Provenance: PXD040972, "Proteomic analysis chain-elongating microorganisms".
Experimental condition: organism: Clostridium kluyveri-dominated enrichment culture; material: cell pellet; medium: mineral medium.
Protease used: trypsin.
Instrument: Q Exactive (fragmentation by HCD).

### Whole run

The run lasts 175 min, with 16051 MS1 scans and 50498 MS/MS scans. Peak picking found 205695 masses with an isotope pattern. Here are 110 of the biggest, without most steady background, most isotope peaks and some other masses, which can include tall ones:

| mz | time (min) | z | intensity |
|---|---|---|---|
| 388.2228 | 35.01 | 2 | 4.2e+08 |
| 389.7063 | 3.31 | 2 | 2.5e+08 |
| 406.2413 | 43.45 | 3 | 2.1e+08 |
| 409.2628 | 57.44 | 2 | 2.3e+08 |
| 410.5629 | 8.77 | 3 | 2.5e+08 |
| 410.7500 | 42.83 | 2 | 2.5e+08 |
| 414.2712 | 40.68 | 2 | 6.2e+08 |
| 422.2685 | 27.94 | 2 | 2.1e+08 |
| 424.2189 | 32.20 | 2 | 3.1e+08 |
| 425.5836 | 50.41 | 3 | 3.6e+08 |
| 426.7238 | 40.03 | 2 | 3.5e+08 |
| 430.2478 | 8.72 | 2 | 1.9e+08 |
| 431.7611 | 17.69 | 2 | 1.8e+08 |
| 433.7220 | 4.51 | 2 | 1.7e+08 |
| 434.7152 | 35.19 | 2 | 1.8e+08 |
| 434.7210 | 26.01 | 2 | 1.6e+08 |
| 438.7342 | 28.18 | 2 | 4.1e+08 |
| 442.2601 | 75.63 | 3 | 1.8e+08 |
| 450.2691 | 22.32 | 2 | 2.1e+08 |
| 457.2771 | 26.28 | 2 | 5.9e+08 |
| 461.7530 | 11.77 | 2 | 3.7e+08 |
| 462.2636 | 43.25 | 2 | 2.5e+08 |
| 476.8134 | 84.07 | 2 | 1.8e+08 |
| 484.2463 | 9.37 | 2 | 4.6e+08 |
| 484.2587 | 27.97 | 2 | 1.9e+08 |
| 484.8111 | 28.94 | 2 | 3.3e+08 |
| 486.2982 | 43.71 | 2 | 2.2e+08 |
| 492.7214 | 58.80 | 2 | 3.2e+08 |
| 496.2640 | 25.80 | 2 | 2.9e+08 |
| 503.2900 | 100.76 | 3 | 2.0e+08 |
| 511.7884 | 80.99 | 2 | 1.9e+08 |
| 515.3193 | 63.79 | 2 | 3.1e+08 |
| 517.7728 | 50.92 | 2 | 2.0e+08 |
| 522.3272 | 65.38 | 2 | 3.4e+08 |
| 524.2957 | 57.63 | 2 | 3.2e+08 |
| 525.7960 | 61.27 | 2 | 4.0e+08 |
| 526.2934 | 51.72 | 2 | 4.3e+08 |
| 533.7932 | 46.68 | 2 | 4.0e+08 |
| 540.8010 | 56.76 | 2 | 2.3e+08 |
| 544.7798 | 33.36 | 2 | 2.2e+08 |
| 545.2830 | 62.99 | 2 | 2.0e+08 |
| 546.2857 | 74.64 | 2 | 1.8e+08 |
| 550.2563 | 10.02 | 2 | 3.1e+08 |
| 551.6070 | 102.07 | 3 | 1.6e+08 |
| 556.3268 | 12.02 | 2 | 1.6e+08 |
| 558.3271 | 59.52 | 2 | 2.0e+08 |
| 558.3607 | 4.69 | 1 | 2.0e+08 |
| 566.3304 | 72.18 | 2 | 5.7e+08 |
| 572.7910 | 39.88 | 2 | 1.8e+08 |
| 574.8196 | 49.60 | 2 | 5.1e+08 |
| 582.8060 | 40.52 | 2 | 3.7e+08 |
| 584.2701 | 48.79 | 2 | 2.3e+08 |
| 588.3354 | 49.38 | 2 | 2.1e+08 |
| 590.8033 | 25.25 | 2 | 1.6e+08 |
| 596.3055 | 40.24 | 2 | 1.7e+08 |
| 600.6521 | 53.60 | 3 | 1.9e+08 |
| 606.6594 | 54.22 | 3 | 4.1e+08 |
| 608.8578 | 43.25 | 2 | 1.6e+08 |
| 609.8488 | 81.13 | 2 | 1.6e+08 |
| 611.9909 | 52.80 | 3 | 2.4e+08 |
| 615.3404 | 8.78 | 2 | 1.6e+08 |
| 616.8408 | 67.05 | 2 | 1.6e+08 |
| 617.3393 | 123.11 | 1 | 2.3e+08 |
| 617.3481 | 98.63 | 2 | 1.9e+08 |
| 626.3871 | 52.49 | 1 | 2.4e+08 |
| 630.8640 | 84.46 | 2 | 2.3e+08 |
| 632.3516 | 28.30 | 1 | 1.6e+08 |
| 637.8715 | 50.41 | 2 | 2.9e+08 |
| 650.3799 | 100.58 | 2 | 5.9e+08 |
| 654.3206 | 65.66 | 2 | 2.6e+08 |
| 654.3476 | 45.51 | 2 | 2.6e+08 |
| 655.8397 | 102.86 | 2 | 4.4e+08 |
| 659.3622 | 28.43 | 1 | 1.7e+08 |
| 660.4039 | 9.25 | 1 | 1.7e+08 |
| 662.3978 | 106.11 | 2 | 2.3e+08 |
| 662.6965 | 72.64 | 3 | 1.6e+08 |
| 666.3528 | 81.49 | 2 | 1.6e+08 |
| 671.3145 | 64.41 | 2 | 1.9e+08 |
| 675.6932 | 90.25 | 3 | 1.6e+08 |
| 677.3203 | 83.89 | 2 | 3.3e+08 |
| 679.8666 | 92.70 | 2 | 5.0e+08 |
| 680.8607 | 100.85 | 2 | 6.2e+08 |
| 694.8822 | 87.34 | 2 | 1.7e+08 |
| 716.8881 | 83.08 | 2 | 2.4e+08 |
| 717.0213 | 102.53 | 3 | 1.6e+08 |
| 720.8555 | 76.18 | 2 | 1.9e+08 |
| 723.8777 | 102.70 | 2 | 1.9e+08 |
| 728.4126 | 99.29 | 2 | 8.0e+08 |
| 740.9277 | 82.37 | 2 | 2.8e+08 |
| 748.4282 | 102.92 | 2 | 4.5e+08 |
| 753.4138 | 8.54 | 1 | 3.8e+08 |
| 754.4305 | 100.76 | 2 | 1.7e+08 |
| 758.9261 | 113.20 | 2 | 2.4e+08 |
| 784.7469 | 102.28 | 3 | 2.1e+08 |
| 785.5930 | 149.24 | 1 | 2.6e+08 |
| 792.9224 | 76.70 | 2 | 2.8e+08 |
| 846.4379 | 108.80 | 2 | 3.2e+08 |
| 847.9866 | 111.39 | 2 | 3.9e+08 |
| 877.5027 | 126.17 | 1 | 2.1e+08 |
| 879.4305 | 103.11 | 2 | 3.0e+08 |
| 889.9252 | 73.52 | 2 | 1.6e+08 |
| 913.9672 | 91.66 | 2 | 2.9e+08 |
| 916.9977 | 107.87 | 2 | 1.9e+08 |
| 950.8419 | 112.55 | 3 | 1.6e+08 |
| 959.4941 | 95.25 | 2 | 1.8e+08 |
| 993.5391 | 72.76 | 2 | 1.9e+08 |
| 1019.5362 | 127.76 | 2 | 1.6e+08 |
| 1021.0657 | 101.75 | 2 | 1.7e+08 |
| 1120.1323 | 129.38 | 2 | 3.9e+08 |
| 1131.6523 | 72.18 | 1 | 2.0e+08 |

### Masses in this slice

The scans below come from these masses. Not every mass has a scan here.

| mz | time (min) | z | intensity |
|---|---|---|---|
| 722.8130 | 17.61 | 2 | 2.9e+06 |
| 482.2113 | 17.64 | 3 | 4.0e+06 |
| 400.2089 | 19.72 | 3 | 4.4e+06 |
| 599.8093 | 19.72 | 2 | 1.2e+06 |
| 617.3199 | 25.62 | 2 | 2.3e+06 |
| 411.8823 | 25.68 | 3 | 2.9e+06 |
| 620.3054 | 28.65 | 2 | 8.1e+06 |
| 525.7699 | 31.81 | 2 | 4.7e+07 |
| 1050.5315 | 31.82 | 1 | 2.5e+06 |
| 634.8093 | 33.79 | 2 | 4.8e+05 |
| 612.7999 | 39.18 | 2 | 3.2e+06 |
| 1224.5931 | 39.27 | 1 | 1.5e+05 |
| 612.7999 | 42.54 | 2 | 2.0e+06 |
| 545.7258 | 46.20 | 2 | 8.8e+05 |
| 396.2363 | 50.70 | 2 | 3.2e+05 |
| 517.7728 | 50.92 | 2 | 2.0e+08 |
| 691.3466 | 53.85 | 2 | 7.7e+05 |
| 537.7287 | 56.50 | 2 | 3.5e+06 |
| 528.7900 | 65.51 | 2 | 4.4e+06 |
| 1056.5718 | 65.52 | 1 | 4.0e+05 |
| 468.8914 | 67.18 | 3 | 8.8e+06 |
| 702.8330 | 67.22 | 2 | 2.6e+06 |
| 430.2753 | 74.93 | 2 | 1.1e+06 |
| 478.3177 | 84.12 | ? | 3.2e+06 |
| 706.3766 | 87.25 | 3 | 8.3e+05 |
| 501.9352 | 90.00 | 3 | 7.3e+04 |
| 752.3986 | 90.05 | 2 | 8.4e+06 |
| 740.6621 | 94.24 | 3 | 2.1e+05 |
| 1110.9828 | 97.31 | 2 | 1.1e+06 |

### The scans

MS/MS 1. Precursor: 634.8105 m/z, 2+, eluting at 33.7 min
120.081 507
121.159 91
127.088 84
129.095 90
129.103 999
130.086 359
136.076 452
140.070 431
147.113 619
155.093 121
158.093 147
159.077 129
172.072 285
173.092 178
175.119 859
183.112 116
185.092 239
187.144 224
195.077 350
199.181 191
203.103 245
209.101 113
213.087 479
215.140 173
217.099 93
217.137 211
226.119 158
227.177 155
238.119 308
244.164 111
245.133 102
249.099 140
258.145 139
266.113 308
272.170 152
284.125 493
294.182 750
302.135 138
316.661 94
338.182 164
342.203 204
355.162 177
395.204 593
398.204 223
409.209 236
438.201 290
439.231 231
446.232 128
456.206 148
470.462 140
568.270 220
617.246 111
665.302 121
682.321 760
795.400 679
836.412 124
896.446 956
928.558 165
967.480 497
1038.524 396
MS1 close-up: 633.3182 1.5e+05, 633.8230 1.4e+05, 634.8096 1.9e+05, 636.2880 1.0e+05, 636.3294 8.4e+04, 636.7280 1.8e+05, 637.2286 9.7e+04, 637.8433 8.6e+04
Best hit: ETAATLNETYR, 0.99
Peak identities:
136.076,Imm-Y
158.093,y1-NH3
173.092,int. TA
175.119,y1
187.144,int. TL-CO
203.103,a2
213.087,b2-H2O
215.140,int. TL
284.125,b3-H2O
302.135,b3
338.182,y2
355.162,b4-H2O
398.204,y6(2+)
439.231,y3
456.206,b5-H2O
568.270,y4
682.321,y5
795.400,y6
896.446,y7
967.480,y8
1038.524,y9

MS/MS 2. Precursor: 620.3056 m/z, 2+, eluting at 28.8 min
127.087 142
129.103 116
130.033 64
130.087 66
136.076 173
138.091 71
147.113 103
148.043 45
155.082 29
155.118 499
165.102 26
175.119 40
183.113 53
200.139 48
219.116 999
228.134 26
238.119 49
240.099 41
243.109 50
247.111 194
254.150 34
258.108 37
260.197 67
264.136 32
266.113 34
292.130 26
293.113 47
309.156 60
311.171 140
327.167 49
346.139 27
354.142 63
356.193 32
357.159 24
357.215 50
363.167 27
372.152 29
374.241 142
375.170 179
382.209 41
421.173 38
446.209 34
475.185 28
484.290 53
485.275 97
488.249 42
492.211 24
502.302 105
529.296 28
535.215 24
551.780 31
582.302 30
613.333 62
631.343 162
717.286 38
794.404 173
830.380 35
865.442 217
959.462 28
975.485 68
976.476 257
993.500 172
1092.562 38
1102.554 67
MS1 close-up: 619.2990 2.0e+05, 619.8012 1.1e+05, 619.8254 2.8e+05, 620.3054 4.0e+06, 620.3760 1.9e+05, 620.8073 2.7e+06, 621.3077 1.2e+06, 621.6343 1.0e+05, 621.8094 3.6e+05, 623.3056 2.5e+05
Best hit: M[Oxidation]VQAYEQNLK, 0.99
Peak identities:
129.103,y1-H2O
130.087,y1-NH3
136.076,Imm-Y
147.113,y1
183.113,b2-CH4SO
200.139,int. VQ-CO
219.116,a2
228.134,int. VQ
240.099,int. EQ-H2O
243.109,int. QN
247.111,b2
258.108,int. EQ
260.197,y2
293.113,int. YE
311.171,b3-CH4SO
354.142,int. EQN-H2O
356.193,int. QNL
357.159,b3-H2O
357.215,y3-NH3
363.167,int. QAY
372.152,int. EQN
374.241,y3
375.170,b3
382.209,b4-CH4SO
421.173,int. YEQ
446.209,b4
484.290,y4-H2O
485.275,y4-NH3
488.249,y8-H2O(2+)
492.211,int. QAYE
502.302,y4
535.215,int. YEQN
613.333,y5-H2O
631.343,y5
794.404,y6
865.442,y7
975.485,y8-H2O
976.476,y8-NH3
993.500,y8
1092.562,y9

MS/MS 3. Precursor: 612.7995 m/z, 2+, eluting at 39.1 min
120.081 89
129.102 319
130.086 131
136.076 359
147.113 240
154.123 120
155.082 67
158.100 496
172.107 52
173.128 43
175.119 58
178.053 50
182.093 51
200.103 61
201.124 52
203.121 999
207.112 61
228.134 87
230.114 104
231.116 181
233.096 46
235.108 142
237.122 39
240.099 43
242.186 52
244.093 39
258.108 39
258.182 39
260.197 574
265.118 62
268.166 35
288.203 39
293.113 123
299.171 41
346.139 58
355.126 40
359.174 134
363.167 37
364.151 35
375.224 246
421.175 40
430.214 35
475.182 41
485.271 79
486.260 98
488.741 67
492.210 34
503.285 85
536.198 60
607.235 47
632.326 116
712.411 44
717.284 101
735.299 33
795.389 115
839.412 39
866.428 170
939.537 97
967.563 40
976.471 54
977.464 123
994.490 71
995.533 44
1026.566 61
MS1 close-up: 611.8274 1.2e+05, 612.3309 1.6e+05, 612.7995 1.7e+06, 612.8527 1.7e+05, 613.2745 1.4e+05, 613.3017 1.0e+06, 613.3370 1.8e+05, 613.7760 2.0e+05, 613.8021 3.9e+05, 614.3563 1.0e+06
Best hit: MVQAYEQN[Deamidated]LK, 0.99
Peak identities:
129.102,y1-H2O
130.086,y1-NH3
136.076,Imm-Y
147.113,y1
172.107,int. QA-CO
200.103,int. QA
203.121,a2
207.112,int. AY-CO
228.134,int. VQ
230.114,int. EQ-CO
231.116,b2
235.108,int. AY
240.099,int. EQ-H2O
242.186,y2-H2O
244.093,int. QN[Deamidated]
258.108,int. EQ
260.197,y2
265.118,int. YE-CO
293.113,int. YE
299.171,int. VQA
346.139,int. AYE-H2O
359.174,b3
363.167,int. QAY
364.151,int. AYE
375.224,y3
421.175,int. YEQ
430.214,b4
485.271,y4-H2O
486.260,y4-NH3
488.741,y8-H2O(2+)
492.210,int. QAYE
503.285,y4
536.198,int. YEQN[Deamidated]
632.326,y5
795.389,y6
866.428,y7
976.471,y8-H2O
977.464,y8-NH3
994.490,y8

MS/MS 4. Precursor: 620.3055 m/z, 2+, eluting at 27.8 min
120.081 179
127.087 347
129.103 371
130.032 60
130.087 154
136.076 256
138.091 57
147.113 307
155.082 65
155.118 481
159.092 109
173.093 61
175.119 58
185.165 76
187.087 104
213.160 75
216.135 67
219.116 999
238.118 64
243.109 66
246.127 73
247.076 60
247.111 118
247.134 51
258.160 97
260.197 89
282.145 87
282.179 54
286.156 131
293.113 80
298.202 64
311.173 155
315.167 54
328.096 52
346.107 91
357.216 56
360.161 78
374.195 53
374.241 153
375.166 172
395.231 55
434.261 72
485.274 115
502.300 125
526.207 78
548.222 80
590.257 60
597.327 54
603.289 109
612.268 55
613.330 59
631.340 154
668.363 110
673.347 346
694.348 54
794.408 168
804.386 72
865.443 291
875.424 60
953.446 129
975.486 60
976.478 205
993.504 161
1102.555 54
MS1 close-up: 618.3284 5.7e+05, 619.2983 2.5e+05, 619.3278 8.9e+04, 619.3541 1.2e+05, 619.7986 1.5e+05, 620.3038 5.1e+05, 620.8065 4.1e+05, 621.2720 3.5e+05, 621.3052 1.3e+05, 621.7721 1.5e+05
The same precursor as scan 2. Shared peaks include scan 2's y1, y2, y3, y4, y5, y6, y7 and y8.
Best hit: M[Oxidation]VQAYEQNLK, 0.99
Peak identities:
129.103,y1-H2O
130.087,y1-NH3
136.076,Imm-Y
147.113,y1
219.116,a2
243.109,int. QN
247.111,b2
260.197,y2
293.113,int. YE
311.173,b3-CH4SO
357.216,y3-NH3
374.241,y3
375.166,b3
485.274,y4-NH3
502.300,y4
613.330,y5-H2O
631.340,y5
794.408,y6
865.443,y7
975.486,y8-H2O
976.478,y8-NH3
993.504,y8

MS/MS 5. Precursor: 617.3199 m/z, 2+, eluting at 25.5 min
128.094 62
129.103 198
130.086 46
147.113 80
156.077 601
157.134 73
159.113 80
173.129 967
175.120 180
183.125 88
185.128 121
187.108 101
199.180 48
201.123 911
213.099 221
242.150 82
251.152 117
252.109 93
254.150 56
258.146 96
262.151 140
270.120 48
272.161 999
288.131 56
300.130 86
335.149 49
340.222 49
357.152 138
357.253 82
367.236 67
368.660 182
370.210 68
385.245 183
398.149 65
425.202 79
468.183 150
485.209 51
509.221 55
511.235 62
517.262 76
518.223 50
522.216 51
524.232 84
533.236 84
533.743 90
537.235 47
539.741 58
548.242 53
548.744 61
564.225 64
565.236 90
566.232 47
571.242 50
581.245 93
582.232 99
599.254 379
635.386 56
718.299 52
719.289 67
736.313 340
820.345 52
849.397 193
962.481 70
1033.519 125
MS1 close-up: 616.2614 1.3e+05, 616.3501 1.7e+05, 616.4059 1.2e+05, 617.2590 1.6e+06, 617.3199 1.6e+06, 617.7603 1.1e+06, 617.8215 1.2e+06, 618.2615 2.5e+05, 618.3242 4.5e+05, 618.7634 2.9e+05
Best hit: SLALLHNQGSGH, 0.99
Peak identities:
156.077,y1
157.134,int. LA-CO
173.129,a2
185.128,int. LA
201.123,b2
213.099,y2
251.152,int. LH
252.109,int. HN
254.150,b3-H2O
272.161,b3
300.130,y3
357.152,y4
357.253,a4
367.236,b4-H2O
368.660,y7(2+)
385.245,b4
425.202,y8(2+)
468.183,y5-NH3
485.209,y5
517.262,y10(2+)
581.245,y6-H2O
582.232,y6-NH3
599.254,y6
635.386,b6
718.299,y7-H2O
719.289,y7-NH3
736.313,y7
849.397,y8
962.481,y9
1033.519,y10

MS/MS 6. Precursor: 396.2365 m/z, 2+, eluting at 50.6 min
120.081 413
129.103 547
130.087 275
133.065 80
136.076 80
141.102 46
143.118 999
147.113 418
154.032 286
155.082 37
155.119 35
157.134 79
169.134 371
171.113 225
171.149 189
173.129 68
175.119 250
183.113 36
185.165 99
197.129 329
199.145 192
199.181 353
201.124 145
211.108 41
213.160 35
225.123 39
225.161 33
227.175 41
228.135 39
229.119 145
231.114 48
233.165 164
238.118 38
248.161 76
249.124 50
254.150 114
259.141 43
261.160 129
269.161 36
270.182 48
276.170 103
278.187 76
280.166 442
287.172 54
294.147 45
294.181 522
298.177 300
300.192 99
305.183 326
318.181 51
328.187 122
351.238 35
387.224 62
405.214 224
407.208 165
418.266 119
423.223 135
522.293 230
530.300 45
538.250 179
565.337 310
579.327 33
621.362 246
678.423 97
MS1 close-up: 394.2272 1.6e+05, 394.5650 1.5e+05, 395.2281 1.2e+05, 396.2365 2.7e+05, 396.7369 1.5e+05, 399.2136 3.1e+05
Best hit: GLVVEFK, 0.95
Peak identities:
120.081,Imm-F
129.103,y1-H2O
130.087,y1-NH3
143.118,a2
147.113,y1
171.113,b2
270.182,b3
276.170,y2-H2O
294.181,y2
328.187,int. VVE
351.238,b4-H2O
405.214,y3-H2O
423.223,y3
522.293,y4
621.362,y5

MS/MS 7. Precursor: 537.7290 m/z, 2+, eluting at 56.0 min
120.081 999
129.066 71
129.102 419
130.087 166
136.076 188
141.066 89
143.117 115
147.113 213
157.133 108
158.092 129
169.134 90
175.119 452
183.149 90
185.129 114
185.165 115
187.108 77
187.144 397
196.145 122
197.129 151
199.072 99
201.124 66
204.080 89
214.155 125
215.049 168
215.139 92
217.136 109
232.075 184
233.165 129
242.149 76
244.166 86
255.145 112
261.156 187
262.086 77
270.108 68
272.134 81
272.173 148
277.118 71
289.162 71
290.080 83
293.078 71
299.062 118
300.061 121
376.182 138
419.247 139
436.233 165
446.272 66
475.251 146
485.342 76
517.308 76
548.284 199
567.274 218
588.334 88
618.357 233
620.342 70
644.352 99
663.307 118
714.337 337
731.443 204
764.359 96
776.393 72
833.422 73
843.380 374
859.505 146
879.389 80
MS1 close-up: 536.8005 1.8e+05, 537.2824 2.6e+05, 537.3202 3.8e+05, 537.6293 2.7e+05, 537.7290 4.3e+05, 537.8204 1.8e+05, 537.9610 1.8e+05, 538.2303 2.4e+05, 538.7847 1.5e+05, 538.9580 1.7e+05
Best hit: AC[Carbamidomethyl]EFMFNR, 0.99
Peak identities:
120.081,Imm-F
158.092,y1-NH3
175.119,y1
204.080,a2
232.075,b2
272.134,y2-NH3
289.162,y2
436.233,y3
567.274,y4
714.337,y5
843.380,y6

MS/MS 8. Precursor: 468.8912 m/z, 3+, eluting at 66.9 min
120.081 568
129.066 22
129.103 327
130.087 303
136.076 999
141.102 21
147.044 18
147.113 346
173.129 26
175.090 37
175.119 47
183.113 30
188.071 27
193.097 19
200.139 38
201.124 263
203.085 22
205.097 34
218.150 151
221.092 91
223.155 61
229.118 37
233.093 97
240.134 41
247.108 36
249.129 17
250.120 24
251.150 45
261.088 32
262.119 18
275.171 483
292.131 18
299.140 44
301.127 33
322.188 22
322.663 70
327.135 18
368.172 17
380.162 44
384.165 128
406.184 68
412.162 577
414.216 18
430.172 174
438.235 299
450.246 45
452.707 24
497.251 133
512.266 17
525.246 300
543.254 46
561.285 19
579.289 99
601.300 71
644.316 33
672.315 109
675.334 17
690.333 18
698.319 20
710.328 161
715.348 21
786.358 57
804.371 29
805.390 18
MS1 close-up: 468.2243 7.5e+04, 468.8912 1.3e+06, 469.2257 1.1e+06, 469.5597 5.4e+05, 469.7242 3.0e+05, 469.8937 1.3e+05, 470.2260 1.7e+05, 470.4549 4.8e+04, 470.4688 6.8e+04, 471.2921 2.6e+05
Best hit: EYHIFNYYGAK, 0.99
Peak identities:
120.081,Imm-F
129.066,int. GA
129.103,y1-H2O
130.087,y1-NH3
136.076,Imm-Y
147.113,y1
193.097,int. YG-CO
200.139,y2-H2O
201.124,y2-NH3
218.150,y2
221.092,int. YG
223.155,int. HI-CO
251.150,int. HI
262.119,int. FN
275.171,y3
292.131,int. YGA
299.140,int. YY-CO
301.127,int. YH
327.135,int. YY
412.162,b3-H2O
414.216,int. YHI
430.172,b3
438.235,y4
525.246,b4-H2O
543.254,b4
561.285,int. YHIF
601.300,y5
672.315,b5-H2O
698.319,y6-NH3
715.348,y6
786.358,b6-H2O
804.371,b6

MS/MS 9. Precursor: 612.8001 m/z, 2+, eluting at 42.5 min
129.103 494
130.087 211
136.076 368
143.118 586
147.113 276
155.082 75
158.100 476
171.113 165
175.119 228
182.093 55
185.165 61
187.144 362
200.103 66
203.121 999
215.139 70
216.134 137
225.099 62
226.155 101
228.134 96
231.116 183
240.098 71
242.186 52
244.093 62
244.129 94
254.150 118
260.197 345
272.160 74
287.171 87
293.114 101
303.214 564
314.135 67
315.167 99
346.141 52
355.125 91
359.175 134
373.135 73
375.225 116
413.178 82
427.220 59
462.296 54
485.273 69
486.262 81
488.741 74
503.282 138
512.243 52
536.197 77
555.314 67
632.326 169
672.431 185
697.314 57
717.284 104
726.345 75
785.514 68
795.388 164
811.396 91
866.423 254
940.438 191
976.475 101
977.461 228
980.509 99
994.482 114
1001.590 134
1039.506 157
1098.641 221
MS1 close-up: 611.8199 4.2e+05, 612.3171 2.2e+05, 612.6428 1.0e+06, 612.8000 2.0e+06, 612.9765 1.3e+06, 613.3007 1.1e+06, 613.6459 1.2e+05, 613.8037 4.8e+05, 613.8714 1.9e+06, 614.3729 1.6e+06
Same precursor as scan 3, but 3 min later. Shared peaks include scan 3's y1, y2, y3, y4, y5, y6, y7 and y8.
Best hit: MVQAYEQN[Deamidated]LK, 0.99
Peak identities:
129.103,y1-H2O
130.087,y1-NH3
136.076,Imm-Y
147.113,y1
203.121,a2
231.116,b2
242.186,y2-H2O
260.197,y2
355.125,int. EQN[Deamidated]-H2O
359.175,b3
373.135,int. EQN[Deamidated]
375.225,y3
485.273,y4-H2O
488.741,y8-H2O(2+)
503.282,y4
536.197,int. YEQN[Deamidated]
632.326,y5
795.388,y6
866.423,y7
976.475,y8-H2O
977.461,y8-NH3
994.482,y8

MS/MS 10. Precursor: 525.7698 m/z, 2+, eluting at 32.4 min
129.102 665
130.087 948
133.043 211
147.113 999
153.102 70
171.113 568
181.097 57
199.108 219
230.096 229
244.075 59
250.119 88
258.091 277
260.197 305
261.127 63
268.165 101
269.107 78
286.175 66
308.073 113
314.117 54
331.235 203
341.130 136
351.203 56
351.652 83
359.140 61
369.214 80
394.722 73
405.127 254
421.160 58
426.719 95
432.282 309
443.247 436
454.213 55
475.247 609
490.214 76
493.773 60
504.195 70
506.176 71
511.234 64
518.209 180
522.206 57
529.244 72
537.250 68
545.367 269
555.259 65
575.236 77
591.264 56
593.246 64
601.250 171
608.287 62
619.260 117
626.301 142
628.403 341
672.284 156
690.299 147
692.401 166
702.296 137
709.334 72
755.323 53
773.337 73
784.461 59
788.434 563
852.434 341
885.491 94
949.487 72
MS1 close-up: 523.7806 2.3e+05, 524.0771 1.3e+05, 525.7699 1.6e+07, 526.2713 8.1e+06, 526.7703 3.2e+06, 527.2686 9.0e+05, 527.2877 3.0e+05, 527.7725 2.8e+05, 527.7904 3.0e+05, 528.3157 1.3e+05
Best hit: TPC[Carbamidomethyl]M[Oxidation]LTAIK, 0.99
Peak identities:
129.102,y1-H2O
130.087,y1-NH3
133.043,Imm-C(cam)
147.113,y1
171.113,a2
181.097,b2-H2O
199.108,b2
230.096,int. PC[Carbamidomethyl]-CO
258.091,int. PC[Carbamidomethyl]
260.197,y2
261.127,int. M[Oxidation]L
268.165,int. LTA-H2O
286.175,int. LTA
308.073,int. C[Carbamidomethyl]M[Oxidation]
331.235,y3
341.130,b3-H2O
359.140,b3
394.722,y7-CH4SO(2+)
405.127,int. PC[Carbamidomethyl]M[Oxidation]
421.160,int. C[Carbamidomethyl]M[Oxidation]L
426.719,y7(2+)
432.282,y4
443.247,y8-CH4SO(2+)
475.247,y8(2+)
493.773,parent-CH4SO(2+)
506.176,b4
518.209,int. PC[Carbamidomethyl]M[Oxidation]L
522.206,int. C[Carbamidomethyl]M[Oxidation]LT
545.367,y5
555.259,b5-CH4SO
591.264,a5
601.250,b5-H2O
619.260,b5
628.403,y6-CH4SO
690.299,int. PC[Carbamidomethyl]M[Oxidation]LTA
692.401,y6
702.296,b6-H2O
773.337,b7-H2O
788.434,y7-CH4SO
852.434,y7
885.491,y8-CH4SO
949.487,y8

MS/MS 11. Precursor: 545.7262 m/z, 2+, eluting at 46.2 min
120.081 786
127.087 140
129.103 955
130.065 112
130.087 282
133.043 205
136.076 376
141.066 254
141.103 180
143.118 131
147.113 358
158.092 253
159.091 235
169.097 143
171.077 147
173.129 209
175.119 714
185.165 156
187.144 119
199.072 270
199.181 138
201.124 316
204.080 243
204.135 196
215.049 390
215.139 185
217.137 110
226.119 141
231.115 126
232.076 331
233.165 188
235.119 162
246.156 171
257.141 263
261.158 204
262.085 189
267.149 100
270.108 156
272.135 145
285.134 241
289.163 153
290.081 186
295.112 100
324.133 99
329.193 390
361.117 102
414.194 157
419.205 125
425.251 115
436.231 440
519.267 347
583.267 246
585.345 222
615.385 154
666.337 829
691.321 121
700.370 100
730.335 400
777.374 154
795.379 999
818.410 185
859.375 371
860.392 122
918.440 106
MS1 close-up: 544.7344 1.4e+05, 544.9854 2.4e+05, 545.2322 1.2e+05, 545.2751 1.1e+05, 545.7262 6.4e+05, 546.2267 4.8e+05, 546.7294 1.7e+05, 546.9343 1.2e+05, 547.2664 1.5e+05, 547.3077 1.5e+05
Compared with scan 7, this peptide measures about 15.99 Da heavier. Shared peaks include that scan's b2, y1, y2 and y3. Shifted by that mass: scan 7's y4 to 583.267, y5 to 730.335, y6 to 859.375.
Best hit: AC[Carbamidomethyl]EFM[Oxidation]FNR, 0.99
Peak identities:
120.081,Imm-F
133.043,Imm-C(cam)
158.092,y1-NH3
175.119,y1
204.080,a2
232.076,b2
272.135,y2-NH3
289.163,y2
361.117,b3
419.205,y3-NH3
436.231,y3
519.267,y4-CH4SO
583.267,y4
666.337,y5-CH4SO
730.335,y5
795.379,y6-CH4SO
859.375,y6

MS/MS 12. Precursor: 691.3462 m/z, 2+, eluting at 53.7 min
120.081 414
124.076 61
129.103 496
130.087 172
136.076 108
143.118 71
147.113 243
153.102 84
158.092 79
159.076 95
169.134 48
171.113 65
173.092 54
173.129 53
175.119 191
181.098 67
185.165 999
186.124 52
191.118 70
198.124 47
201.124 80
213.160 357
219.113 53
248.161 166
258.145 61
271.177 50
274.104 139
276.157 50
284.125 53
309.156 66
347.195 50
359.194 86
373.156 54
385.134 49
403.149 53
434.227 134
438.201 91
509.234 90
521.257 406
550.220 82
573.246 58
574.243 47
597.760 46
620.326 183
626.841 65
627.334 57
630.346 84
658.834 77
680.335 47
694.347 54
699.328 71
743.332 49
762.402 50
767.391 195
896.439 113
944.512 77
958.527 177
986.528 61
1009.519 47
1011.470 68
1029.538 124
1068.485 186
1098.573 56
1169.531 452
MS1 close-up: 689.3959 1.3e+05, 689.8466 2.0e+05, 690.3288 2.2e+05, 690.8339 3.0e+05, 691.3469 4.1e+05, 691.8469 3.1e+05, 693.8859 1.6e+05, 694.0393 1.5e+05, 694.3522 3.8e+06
Best hit: IVTGDEFVSSAEK, 0.99
Peak identities:
120.081,Imm-F
129.103,y1-H2O
130.087,y1-NH3
147.113,y1
159.076,int. TG
173.129,int. VT-CO
185.165,a2
201.124,int. VT
213.160,b2
258.145,y2-H2O
274.104,int. TGD
276.157,y2
347.195,y3
403.149,int. TGDE
434.227,y4
521.257,y5
620.326,y6
767.391,y7
896.439,y8
1011.470,y9
1068.485,y10
1169.531,y11

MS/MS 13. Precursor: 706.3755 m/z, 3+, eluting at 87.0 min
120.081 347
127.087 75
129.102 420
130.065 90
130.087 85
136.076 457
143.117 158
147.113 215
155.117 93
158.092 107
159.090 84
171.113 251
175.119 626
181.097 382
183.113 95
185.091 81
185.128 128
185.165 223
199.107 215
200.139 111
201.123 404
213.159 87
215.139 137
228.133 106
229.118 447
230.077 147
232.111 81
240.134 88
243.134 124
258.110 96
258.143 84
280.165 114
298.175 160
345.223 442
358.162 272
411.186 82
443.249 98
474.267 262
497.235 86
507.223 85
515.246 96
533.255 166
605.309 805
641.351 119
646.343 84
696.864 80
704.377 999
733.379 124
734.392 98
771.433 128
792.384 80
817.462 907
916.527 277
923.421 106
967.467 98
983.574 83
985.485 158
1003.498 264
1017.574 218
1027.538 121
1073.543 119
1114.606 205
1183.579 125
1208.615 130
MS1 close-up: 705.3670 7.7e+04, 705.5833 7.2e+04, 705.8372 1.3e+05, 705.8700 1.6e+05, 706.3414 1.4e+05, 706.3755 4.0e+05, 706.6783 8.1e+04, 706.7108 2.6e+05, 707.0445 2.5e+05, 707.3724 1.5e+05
Best hit: VEEIKSDTTPTVIVMEGIR, 0.99
Peak identities:
143.117,int. GI-CO
158.092,y1-NH3
171.113,int. GI
175.119,y1
181.097,int. TP-H2O
185.165,int. VI-CO
199.107,int. TP
201.123,a2
213.159,int. VI
215.139,int. EI-CO
229.118,b2
243.134,int. EI
280.165,int. PTV-H2O
298.175,int. PTV
345.223,y3
358.162,b3
474.267,y4
605.309,y5
704.377,y6
817.462,y7
916.527,y8
985.485,b9-H2O
1003.498,b9
1017.574,y9
1183.579,b11-H2O

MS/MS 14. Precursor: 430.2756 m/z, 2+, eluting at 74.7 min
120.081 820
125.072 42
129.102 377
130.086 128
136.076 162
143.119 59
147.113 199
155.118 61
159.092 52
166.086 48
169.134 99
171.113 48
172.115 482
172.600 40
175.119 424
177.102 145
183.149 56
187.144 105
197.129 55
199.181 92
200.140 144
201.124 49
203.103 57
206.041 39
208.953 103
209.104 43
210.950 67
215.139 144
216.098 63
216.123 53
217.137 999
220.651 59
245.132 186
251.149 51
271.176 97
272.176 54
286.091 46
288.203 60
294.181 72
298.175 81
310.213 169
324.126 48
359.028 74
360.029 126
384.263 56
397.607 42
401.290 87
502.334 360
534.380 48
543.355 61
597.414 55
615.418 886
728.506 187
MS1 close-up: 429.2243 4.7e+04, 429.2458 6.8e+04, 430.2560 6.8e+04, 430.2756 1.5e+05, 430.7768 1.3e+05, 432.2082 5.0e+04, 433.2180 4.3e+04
Best hit: MLLTIIR, 0.99
Peak identities:
175.119,y1
187.144,int. LT-CO
197.129,int. LT-H2O
215.139,int. LT
217.137,a2
245.132,b2
271.176,y2-NH3
288.203,y2
384.263,y3-NH3
401.290,y3
502.334,y4
597.414,y5-H2O
615.418,y5
728.506,y6

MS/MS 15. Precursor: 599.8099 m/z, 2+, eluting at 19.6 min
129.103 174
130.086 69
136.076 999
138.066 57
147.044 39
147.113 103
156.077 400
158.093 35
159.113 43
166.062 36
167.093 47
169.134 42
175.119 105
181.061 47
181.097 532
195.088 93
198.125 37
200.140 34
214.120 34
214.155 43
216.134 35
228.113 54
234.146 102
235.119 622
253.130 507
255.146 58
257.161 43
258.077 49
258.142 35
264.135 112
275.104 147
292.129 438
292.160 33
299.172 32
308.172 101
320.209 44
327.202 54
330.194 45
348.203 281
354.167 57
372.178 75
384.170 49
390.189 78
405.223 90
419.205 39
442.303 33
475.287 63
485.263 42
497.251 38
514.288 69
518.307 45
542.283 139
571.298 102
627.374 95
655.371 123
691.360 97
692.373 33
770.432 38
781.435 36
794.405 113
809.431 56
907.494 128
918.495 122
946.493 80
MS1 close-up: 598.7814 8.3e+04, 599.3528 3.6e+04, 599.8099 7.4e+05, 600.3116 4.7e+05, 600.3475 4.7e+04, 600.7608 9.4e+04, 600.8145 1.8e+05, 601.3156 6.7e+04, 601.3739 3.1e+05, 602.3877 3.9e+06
Best hit: YQIGHPLHPH, 0.98
Peak identities:
136.076,Imm-Y
138.066,y1-H2O
156.077,y1
167.093,int. GH-CO
195.088,int. GH
235.119,y2-H2O
253.130,y2
264.135,a2
275.104,b2-NH3
292.129,b2
299.172,int. QIG
308.172,int. IGH
348.203,int. HPL
372.178,y3-H2O
390.189,y3
405.223,b7(2+)
485.263,y4-H2O
781.435,a7
794.405,y7
809.431,b7
907.494,y8
918.495,a8
946.493,b8

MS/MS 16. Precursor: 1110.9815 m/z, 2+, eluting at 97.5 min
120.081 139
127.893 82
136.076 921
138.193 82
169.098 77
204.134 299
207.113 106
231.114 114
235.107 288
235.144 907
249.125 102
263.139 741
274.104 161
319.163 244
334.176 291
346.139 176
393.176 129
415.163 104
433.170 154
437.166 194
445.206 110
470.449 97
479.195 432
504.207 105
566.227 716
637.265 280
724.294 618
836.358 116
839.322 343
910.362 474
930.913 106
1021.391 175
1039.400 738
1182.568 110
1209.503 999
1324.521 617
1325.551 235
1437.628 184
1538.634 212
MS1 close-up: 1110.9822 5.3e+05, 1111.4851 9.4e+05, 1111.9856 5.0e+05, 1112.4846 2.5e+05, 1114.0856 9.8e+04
Best hit: VYASDFTLN[Deamidated]GIEADSASC[Carbamidomethyl]DGK, 0.99
Peak identities:
120.081,Imm-F
136.076,Imm-Y
204.134,y2
207.113,int. YA-CO
231.114,int. FT-H2O
235.107,int. YA
235.144,a2
249.125,int. FT
263.139,b2
274.104,int. ASD
319.163,y3
334.176,b3
437.166,int. YASD
479.195,y4
566.227,y5
637.265,y6
724.294,y7
839.322,y8
910.362,y9
1021.391,y10-H2O
1039.400,y10
1182.568,b11
1209.503,y12
1324.521,y13
1437.628,y14
1538.634,y15

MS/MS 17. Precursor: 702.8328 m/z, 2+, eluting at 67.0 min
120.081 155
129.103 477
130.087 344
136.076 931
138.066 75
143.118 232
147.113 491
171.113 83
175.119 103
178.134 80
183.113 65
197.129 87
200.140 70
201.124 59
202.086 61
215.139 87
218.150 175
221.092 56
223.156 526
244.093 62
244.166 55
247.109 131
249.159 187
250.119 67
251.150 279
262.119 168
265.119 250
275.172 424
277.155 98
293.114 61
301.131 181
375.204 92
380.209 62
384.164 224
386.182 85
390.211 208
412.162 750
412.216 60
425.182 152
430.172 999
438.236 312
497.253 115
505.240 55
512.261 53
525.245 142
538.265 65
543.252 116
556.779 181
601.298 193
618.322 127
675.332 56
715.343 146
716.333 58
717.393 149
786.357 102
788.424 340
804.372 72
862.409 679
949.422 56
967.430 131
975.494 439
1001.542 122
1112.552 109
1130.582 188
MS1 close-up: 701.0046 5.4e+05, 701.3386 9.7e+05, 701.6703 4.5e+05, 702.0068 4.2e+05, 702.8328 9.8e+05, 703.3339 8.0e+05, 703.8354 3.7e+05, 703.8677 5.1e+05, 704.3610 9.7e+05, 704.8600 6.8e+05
The same neutral mass as scan 8, in a different charge state and at about the same time. The peaks in common include that scan's b4, b6, y1, y2, y3, y4, y5 and y6.
Best hit: EYHIFNYYGAK, 0.99
Peak identities:
120.081,Imm-F
129.103,y1-H2O
130.087,y1-NH3
136.076,Imm-Y
147.113,y1
200.140,y2-H2O
201.124,y2-NH3
218.150,y2
221.092,int. YG
223.156,int. HI-CO
251.150,int. HI
262.119,int. FN
265.119,a2
275.172,y3
293.114,b2
301.131,int. YH
375.204,int. IFN
412.162,b3-H2O
425.182,int. FNY
430.172,b3
438.236,y4
512.261,int. HIFN
525.245,b4-H2O
538.265,int. IFNY
543.252,b4
556.779,y9(2+)
601.298,y5
715.343,y6
786.357,b6-H2O
804.372,b6
862.409,y7
949.422,b7-H2O
967.430,b7
975.494,y8
1112.552,y9

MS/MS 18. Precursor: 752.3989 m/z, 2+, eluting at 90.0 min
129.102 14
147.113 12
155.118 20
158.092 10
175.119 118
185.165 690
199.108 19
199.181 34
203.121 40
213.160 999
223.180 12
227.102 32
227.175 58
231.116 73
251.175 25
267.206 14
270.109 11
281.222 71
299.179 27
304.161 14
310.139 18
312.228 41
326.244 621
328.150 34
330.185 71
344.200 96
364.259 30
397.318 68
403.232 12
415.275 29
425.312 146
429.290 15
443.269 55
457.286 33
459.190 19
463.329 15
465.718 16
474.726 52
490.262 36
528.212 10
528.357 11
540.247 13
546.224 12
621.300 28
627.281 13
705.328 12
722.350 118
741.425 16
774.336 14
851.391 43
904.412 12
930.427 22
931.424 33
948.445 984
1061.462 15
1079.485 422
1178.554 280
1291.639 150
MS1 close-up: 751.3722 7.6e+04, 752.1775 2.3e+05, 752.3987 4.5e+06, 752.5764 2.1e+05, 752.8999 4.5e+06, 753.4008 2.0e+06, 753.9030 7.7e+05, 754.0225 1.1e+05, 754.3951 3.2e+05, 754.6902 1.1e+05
Best hit: VIIVMPETMSVER, 0.99
Peak identities:
158.092,y1-NH3
175.119,y1
185.165,a2
199.108,int. PE-CO
199.181,int. II-CO
203.121,int. VM-CO
213.160,b2
227.102,int. PE
227.175,int. II
231.116,int. VM
304.161,y2
310.139,int. PET-H2O
326.244,b3
328.150,int. PET
344.200,int. IVM
397.318,a4
403.232,y3
425.312,b4
457.286,int. IIVM
459.190,int. MPET
465.718,y8-H2O(2+)
474.726,y8(2+)
490.262,y4
540.247,y9(2+)
546.224,int. PETMS
621.300,y5
705.328,y6-NH3
722.350,y6
851.391,y7
930.427,y8-H2O
931.424,y8-NH3
948.445,y8
1079.485,y9
1178.554,y10
1291.639,y11

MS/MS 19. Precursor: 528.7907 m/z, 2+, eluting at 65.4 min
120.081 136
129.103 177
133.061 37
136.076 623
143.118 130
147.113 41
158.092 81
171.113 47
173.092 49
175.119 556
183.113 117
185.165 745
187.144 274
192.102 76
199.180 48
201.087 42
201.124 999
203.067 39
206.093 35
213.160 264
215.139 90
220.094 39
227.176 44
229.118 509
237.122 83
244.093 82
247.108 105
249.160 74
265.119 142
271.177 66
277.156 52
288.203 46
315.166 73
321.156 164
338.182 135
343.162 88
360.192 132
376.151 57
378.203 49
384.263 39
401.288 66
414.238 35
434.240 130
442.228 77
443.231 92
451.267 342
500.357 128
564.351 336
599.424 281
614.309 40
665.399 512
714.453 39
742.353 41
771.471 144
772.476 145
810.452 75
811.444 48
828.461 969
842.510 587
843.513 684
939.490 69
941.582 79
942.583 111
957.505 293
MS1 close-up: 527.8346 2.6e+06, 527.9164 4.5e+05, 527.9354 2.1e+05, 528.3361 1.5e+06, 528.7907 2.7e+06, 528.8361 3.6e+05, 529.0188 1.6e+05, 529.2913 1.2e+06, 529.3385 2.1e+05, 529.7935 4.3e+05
Best hit: VEYTILYR, 0.99
Peak identities:
136.076,Imm-Y
158.092,y1-NH3
175.119,y1
187.144,int. TI-CO
199.180,int. IL-CO
201.124,a2
215.139,int. TI
227.176,int. IL
229.118,b2
237.122,int. YT-CO
247.108,int. YT-H2O
249.160,int. LY-CO
265.119,int. YT
277.156,int. LY
321.156,y2-NH3
338.182,y2
360.192,int. YTI-H2O
378.203,int. YTI
434.240,y3-NH3
451.267,y3
564.351,y4
665.399,y5
810.452,y6-H2O
828.461,y6
939.490,y7-H2O
957.505,y7

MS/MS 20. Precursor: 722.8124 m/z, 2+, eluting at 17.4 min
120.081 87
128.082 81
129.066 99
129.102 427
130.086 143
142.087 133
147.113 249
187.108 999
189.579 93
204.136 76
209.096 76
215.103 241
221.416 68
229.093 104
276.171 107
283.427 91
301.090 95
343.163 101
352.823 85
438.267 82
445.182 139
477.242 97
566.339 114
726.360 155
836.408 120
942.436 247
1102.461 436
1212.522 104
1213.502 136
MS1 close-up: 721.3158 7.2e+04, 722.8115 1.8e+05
Best hit: DVQC[Carbamidomethyl]TDC[Carbamidomethyl]GSFKK, 0.99
Peak identities:
120.081,Imm-F
129.102,y1-H2O
130.086,y1-NH3
147.113,y1
187.108,a2
215.103,b2
276.171,int. FK
343.163,b3
566.339,y5
726.360,y6
942.436,y8
1102.461,y9
1212.522,y10-H2O
1213.502,y10-NH3

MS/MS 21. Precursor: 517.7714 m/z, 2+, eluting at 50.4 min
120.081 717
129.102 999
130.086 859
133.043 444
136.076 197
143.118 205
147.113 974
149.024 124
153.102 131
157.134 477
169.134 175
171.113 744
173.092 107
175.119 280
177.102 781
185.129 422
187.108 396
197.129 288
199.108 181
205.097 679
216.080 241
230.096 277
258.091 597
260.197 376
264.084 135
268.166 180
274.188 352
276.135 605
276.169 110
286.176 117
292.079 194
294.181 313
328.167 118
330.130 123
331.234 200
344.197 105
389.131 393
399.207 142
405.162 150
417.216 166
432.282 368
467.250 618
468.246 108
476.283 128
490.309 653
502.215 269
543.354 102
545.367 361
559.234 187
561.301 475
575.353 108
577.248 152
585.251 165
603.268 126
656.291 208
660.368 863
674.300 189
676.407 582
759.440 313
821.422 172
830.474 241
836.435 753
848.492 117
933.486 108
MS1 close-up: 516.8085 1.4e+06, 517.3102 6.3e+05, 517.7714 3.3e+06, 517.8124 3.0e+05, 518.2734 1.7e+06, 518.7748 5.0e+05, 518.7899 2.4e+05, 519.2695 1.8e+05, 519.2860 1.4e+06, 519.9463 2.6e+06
Relative to scan 10, the neutral mass is about 16.00 Da lighter. The peaks in common include scan 10's b2, y1, y2, y3, y4 and y5. Moved by the same mass, divided by the ion's charge: that scan's b5 to 603.268, y6 to 676.407, y7 to 836.435, y8 to 933.486, y8(2+) to 467.250.
Best hit: TPC[Carbamidomethyl]MLTAIK, 0.99
Peak identities:
129.102,y1-H2O
130.086,y1-NH3
133.043,Imm-C(cam)
147.113,y1
171.113,a2
199.108,b2
260.197,y2
268.166,int. LTA-H2O
286.176,int. LTA
331.234,y3
389.131,int. PC[Carbamidomethyl]M
405.162,int. C[Carbamidomethyl]ML
417.216,int. MLTA
432.282,y4
467.250,y8(2+)
502.215,int. PC[Carbamidomethyl]ML
545.367,y5
585.251,b5-H2O
603.268,b5
674.300,int. PC[Carbamidomethyl]MLTA
676.407,y6
836.435,y7
933.486,y8

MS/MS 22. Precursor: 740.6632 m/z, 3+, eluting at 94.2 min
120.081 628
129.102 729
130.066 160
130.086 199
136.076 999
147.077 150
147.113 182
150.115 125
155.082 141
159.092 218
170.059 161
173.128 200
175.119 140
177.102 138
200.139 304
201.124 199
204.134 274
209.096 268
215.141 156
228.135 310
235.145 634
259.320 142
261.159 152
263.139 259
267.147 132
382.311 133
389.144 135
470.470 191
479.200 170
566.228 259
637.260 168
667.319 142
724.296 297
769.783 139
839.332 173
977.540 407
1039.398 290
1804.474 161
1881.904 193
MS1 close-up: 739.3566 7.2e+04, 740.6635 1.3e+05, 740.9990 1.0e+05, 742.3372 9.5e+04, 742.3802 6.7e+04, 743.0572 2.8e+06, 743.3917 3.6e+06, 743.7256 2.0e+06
Relative to scan 16, this peptide measures about 0.98 Da lighter. Shared peaks include scan 16's b2, y2, y4, y5, y6, y7, y8 and y10.
Best hit: VYASDFTLNGIEADSASC[Carbamidomethyl]DGK, 0.90
Peak identities:
120.081,Imm-F
129.102,y1-H2O
130.086,y1-NH3
136.076,Imm-Y
147.113,y1
200.139,int. LN-CO
204.134,y2
215.141,int. TL
228.135,int. LN
235.145,a2
263.139,b2
479.200,y4
566.228,y5
637.260,y6
724.296,y7
839.332,y8
1039.398,y10

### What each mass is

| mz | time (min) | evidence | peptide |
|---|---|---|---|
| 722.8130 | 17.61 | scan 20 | DVQC[Carbamidomethyl]TDC[Carbamidomethyl]GSFKK |
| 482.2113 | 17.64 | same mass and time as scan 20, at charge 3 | DVQC[Carbamidomethyl]TDC[Carbamidomethyl]GSFKK |
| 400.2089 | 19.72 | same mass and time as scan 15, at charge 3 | YQIGHPLHPH |
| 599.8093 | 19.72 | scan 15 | YQIGHPLHPH |
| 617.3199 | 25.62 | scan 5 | SLALLHNQGSGH |
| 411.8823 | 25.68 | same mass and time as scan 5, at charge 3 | SLALLHNQGSGH |
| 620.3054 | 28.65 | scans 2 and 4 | M[Oxidation]VQAYEQNLK |
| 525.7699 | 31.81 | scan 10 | TPC[Carbamidomethyl]M[Oxidation]LTAIK |
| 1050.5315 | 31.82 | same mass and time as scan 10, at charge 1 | TPC[Carbamidomethyl]M[Oxidation]LTAIK |
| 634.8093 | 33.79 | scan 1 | ETAATLNETYR |
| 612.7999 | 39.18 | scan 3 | MVQAYEQN[Deamidated]LK |
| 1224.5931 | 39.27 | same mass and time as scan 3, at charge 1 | MVQAYEQN[Deamidated]LK |
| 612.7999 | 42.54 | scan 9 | MVQAYEQN[Deamidated]LK |
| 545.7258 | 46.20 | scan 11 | AC[Carbamidomethyl]EFM[Oxidation]FNR |
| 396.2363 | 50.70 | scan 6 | GLVVEFK |
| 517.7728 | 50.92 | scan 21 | TPC[Carbamidomethyl]MLTAIK |
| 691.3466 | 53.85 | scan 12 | IVTGDEFVSSAEK |
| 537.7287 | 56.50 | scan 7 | AC[Carbamidomethyl]EFMFNR |
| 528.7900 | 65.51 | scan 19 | VEYTILYR |
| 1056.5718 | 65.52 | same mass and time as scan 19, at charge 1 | VEYTILYR |
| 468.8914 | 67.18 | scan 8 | EYHIFNYYGAK |
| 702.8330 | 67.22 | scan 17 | EYHIFNYYGAK |
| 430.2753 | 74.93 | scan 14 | MLLTIIR |
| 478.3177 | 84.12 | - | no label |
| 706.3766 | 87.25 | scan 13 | VEEIKSDTTPTVIVMEGIR |
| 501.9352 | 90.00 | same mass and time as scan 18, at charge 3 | VIIVMPETMSVER |
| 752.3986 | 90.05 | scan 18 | VIIVMPETMSVER |
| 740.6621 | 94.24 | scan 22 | VYASDFTLNGIEADSASC[Carbamidomethyl]DGK |
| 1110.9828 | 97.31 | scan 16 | VYASDFTLN[Deamidated]GIEADSASC[Carbamidomethyl]DGK |